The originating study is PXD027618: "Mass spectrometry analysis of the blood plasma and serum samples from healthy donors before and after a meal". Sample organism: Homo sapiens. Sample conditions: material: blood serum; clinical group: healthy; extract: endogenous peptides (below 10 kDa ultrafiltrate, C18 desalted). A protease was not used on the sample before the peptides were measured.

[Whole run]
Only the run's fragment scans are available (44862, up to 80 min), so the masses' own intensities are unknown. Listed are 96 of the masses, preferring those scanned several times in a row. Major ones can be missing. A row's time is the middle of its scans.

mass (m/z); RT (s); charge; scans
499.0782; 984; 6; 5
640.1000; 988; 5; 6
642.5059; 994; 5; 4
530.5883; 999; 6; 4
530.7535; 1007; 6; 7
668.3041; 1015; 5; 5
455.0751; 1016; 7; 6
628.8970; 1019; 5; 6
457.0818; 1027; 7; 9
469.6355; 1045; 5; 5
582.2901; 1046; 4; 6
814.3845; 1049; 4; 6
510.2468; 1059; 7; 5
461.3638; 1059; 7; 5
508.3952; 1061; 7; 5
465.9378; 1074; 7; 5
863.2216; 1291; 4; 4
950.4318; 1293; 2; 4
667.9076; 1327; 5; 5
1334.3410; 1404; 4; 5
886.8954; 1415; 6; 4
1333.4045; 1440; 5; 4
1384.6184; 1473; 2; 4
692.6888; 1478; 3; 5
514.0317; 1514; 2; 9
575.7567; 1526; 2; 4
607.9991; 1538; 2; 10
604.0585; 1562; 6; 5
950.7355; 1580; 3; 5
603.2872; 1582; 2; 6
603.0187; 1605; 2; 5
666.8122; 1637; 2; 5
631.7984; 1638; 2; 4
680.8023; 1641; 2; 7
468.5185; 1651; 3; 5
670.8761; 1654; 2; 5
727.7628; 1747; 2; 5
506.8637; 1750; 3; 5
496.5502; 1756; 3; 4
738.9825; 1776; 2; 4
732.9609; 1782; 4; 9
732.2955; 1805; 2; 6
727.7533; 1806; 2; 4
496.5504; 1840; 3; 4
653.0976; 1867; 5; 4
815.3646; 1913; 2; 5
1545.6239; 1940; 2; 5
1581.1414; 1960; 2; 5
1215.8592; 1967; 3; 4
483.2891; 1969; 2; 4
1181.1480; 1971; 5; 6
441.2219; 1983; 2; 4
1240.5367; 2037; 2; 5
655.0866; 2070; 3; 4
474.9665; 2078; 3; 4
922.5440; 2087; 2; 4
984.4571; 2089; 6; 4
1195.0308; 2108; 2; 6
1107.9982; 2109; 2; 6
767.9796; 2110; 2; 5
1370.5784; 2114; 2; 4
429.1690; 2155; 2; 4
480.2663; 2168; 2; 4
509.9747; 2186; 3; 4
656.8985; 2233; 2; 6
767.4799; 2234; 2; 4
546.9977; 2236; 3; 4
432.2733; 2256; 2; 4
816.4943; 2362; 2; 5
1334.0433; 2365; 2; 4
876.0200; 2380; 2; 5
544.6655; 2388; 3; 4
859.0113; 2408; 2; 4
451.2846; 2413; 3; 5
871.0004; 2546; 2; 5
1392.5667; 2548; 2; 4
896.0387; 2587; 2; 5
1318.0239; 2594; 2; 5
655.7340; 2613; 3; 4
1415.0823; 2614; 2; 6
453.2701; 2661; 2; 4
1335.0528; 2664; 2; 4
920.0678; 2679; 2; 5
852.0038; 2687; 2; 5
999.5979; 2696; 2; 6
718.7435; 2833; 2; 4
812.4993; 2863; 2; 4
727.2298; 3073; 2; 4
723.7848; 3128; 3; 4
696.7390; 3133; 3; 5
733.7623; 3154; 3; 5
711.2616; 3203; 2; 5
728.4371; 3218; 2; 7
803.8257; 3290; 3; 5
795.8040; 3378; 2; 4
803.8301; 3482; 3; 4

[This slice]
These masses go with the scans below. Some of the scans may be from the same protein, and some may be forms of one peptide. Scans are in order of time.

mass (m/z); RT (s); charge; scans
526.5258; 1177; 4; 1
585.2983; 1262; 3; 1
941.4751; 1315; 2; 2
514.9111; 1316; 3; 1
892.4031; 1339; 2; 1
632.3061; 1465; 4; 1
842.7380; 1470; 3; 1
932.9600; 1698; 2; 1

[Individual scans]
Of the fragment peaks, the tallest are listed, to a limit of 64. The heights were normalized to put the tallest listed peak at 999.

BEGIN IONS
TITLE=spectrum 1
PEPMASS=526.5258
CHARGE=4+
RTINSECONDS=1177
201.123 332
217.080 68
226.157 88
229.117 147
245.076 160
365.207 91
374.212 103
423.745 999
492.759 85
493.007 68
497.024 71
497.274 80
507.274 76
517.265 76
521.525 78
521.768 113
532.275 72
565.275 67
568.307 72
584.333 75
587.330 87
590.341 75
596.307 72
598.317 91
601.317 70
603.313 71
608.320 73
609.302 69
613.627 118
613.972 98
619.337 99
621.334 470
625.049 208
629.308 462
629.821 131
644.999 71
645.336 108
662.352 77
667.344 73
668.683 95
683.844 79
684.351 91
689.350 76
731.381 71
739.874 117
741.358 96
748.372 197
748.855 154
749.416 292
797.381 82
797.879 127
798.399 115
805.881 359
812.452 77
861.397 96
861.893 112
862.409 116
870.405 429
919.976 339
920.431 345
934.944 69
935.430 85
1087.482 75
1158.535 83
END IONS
Marked peaks:
- 423.745: y(7)++
- 507.274: b(9)++
- 621.334: y(5)
- 629.308: b(11)++
- 644.999: y(16)+++
- 645.336: y(16)+++ isotope
- 668.683: y(17)+++
- 812.452: b(7)
Potential peptides:
  VAKREVENSEDPKFREAV (0.90)
From: Vinculin (VCL, P18206)

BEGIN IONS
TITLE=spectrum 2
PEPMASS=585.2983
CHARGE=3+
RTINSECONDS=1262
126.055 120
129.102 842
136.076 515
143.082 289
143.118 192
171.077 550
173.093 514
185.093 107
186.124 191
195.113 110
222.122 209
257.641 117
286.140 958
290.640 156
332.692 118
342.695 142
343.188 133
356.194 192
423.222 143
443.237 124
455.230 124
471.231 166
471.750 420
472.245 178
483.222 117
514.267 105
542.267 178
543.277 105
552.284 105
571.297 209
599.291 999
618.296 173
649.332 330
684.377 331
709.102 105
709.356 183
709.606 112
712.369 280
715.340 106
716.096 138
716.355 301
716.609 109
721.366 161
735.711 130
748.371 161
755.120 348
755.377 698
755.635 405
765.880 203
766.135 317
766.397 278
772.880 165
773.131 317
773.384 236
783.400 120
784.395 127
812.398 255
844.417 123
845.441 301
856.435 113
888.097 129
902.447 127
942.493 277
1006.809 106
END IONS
Marked peaks:
- 136.076: imm(Y)
- 195.113: b(2)
- 423.222: y(7)++
- 471.750: y(8)++
- 649.332: b(6)
- 748.371: y(6)
- 812.398: b(7)
- 845.441: y(7)
- 942.493: y(8)
Potential peptides:
  PPPPPYYPPEDKKTQ (0.90)
From: WW domain-binding protein 2 (WBP2, Q969T9)

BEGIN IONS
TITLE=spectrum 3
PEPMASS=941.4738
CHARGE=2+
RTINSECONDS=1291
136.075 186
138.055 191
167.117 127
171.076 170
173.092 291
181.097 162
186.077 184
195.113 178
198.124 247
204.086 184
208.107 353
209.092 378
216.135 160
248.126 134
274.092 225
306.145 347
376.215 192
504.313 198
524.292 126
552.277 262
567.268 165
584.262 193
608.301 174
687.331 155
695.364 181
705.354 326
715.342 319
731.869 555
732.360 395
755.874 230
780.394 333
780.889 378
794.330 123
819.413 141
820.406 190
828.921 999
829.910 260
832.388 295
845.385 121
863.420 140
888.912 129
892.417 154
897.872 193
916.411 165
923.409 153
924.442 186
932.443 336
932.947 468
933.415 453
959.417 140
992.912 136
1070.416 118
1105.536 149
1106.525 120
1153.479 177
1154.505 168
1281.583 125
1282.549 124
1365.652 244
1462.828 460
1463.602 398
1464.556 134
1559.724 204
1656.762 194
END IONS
Marked peaks:
- 136.075: imm(Y)
- 198.124: a(2)
- 208.107: b(2)-H2O
- 209.092: b(2)-NH3
- 248.126: y(2)
- 306.145: b(3)-NH3
- 376.215: y(3)
- 504.313: y(4)
- 715.342: int PPPPYY
- 731.869: y(12)++
- 780.394: y(13)++
- 820.406: y(14)-NH3++
- 828.921: y(14)++
- 932.947: precursor-NH3++
- 1105.536: y(9)
- 1365.652: y(11)
Potential peptides:
  QPPPPPYYPPEDKKTQ (0.99)
From: WW domain-binding protein 2 (WBP2, Q969T9)

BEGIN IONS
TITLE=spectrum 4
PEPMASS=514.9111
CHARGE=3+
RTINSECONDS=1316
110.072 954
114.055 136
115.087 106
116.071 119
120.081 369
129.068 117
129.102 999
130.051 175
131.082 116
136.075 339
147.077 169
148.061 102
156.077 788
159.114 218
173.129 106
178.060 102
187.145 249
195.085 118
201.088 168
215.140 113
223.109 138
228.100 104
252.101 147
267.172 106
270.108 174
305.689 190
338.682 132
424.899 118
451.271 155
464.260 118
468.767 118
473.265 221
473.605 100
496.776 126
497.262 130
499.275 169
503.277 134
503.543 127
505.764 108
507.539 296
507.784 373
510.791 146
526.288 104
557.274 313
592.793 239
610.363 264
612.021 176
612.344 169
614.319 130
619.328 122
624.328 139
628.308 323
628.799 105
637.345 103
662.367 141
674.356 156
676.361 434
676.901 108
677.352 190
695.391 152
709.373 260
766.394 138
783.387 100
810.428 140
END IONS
Marked peaks:
- 110.072: imm(H)
- 114.055: b(1)
- 120.081: imm(F)
- 156.077: y(1)
- 201.088: b(2)
- 270.108: b(3)-H2O
- 557.274: y(9)++
- 592.793: y(10)++
- 628.308: y(11)++
- 810.428: y(6)
Potential peptides:
  [+42.0106]-ASSAASSEHFEKLH (0.99)
From: Vesicle transport through interaction with t-SNAREs homolog 1B (VTI1B, Q9UEU0)

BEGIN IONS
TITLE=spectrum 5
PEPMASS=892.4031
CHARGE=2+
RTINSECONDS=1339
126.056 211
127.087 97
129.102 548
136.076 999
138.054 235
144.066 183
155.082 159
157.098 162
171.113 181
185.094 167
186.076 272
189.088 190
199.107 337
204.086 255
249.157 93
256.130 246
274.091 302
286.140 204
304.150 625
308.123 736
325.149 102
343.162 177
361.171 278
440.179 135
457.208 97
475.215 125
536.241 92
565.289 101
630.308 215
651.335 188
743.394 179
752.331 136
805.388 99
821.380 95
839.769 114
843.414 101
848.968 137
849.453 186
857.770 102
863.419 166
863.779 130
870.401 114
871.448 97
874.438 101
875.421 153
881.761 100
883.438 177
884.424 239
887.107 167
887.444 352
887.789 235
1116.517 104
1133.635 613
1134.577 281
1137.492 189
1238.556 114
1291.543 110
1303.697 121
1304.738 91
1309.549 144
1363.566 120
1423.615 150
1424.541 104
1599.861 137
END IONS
Marked peaks:
- 136.076: imm(Y)
- 189.088: y(2)-H2O
- 256.130: int GPT
- 286.140: y(3)-H2O
- 304.150: y(3)
- 308.123: b(3)
- 343.162: y(4)-H2O
- 361.171: y(4)
- 457.208: y(5)-H2O
- 475.215: y(5)
- 536.241: b(5)
- 1116.517: y(11)-NH3
- 1137.492: b(10)
- 1238.556: b(11)
- 1423.615: b(13)
Potential peptides:
  SGYLDDTKQETANGPTS (0.90)
From: TRAF-type zinc finger domain-containing protein 1 (TRAFD1, O14545)

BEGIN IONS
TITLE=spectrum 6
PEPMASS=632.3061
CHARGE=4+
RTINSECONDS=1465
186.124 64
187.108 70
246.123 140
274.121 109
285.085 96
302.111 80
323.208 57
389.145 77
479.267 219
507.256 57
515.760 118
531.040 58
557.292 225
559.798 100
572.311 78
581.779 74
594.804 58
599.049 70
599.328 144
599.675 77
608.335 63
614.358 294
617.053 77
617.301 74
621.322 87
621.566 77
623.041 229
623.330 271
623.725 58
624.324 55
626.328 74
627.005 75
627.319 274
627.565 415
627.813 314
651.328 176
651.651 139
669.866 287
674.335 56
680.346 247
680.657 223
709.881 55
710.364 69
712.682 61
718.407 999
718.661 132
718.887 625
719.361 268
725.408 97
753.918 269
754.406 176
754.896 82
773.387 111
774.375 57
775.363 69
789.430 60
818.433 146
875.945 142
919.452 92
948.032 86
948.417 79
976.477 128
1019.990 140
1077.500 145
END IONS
Marked peaks:
- 187.108: b(2)
- 323.208: int PPK
- 389.145: int SWD
- 479.267: y(13)+++
- 557.292: y(10)++
- 627.813: precursor-H2O++++
- 651.328: y(19)+++
- 669.866: y(12)++
- 680.346: y(20)+++
- 709.881: y(13)-NH3++
- 718.407: y(13)++
- 753.918: y(14)++
- 773.387: y(7)
- 818.433: y(15)++
- 875.945: y(16)++
- 919.452: y(17)++
- 976.477: y(19)++
- 1019.990: y(20)++
- 1077.500: y(21)++
Potential peptides:
  VSWDSGGSDEAPPKPSRPGYPSPR (0.99)
From: Focal adhesion kinase 1 (PTK2, Q05397)

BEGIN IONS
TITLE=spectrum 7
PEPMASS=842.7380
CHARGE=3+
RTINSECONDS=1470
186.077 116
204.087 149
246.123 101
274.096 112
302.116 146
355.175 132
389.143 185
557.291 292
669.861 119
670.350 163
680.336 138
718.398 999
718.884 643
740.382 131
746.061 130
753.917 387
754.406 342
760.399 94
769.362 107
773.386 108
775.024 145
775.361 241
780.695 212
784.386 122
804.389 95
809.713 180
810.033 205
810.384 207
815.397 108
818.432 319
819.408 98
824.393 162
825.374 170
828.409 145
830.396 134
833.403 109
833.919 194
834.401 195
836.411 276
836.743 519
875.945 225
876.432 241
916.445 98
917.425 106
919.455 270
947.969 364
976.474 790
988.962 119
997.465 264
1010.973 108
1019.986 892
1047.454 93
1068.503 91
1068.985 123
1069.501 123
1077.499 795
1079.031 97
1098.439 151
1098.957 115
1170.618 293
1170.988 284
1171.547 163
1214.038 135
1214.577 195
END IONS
The same neutral mass as scan 6, in a different charge state and at about the same time. Recurring here: scan 6's y(13)++, y(14)++, y(15)++, y(16)++, y(17)++, y(19)++, y(20)++ and y(21)++.
Marked peaks:
- 355.175: b(3)-H2O
- 389.143: int SWD
- 557.291: y(10)++
- 669.861: y(12)++
- 718.398: y(13)++
- 753.917: y(14)++
- 773.386: y(7)
- 780.695: y(22)+++
- 809.713: y(23)+++
- 818.432: y(15)++
- 836.743: precursor-H2O+++
- 875.945: y(16)++
- 917.425: b(18)-NH3++
- 919.455: y(17)++
- 947.969: y(18)++
- 976.474: y(19)++
- 1010.973: y(20)-H2O++
- 1019.986: y(20)++
- 1068.503: y(21)-H2O++
- 1068.985: y(21)-NH3++
- 1077.499: y(21)++
- 1214.038: y(23)++
Potential peptides:
  VSWDSGGSDEAPPKPSRPGYPSPR (0.99)
From: Focal adhesion kinase 1 (PTK2, Q05397)

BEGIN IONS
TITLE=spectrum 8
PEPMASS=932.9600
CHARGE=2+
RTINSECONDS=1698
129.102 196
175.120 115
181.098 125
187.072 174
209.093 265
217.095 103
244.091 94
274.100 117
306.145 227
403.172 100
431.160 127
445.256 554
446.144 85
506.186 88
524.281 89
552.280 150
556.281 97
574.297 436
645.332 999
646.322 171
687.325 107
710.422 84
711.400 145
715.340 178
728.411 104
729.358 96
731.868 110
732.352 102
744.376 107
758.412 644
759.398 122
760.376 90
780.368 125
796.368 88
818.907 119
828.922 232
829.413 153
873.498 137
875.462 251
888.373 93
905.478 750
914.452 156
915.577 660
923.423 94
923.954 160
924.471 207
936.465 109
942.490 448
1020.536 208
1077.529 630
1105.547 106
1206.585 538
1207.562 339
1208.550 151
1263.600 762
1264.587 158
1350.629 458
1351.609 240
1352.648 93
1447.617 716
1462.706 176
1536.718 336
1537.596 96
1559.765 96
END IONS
Relative to scan 3, this peptide measures about 17.03 Da lighter. Recurring here: that scan's y(9), y(12)++ and y(14)++.
Marked peaks:
- 181.098: a(2)
- 209.093: b(2)
- 306.145: b(3)
- 731.868: y(12)++
- 760.376: b(7)
- 828.922: y(14)++
- 923.423: b(8)
- 923.954: precursor-H2O++
- 924.471: y(8)-H2O
- 942.490: y(8)
- 1105.547: y(9)
- 1462.706: y(12)
- 1559.765: y(13)
Potential peptides:
  [-17.0265]-QPPPPPYYPPEDKKTQ (0.90)
From: WW domain-binding protein 2 (WBP2, Q969T9)

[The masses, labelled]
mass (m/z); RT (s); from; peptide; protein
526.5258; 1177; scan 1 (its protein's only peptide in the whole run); VAKREVENSEDPKFREAV; VCL (rests on one peptide)
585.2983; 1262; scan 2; PPPPPYYPPEDKKTQ; WBP2
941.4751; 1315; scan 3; QPPPPPYYPPEDKKTQ; WBP2
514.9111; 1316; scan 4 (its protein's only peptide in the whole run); [+42.0106]-ASSAASSEHFEKLH; VTI1B (rests on one peptide)
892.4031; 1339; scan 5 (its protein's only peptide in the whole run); SGYLDDTKQETANGPTS; TRAFD1 (rests on one peptide)
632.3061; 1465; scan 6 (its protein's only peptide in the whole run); VSWDSGGSDEAPPKPSRPGYPSPR; PTK2 (rests on one peptide)
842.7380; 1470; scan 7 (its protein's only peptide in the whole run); VSWDSGGSDEAPPKPSRPGYPSPR; PTK2 (rests on one peptide)
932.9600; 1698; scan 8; [-17.0265]-QPPPPPYYPPEDKKTQ; WBP2

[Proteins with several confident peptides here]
- Scans 2, 3 and 8: 2 peptides of WW domain-binding protein 2 (WBP2, Q969T9). These scans cover residues 246-261 of its 261 residues.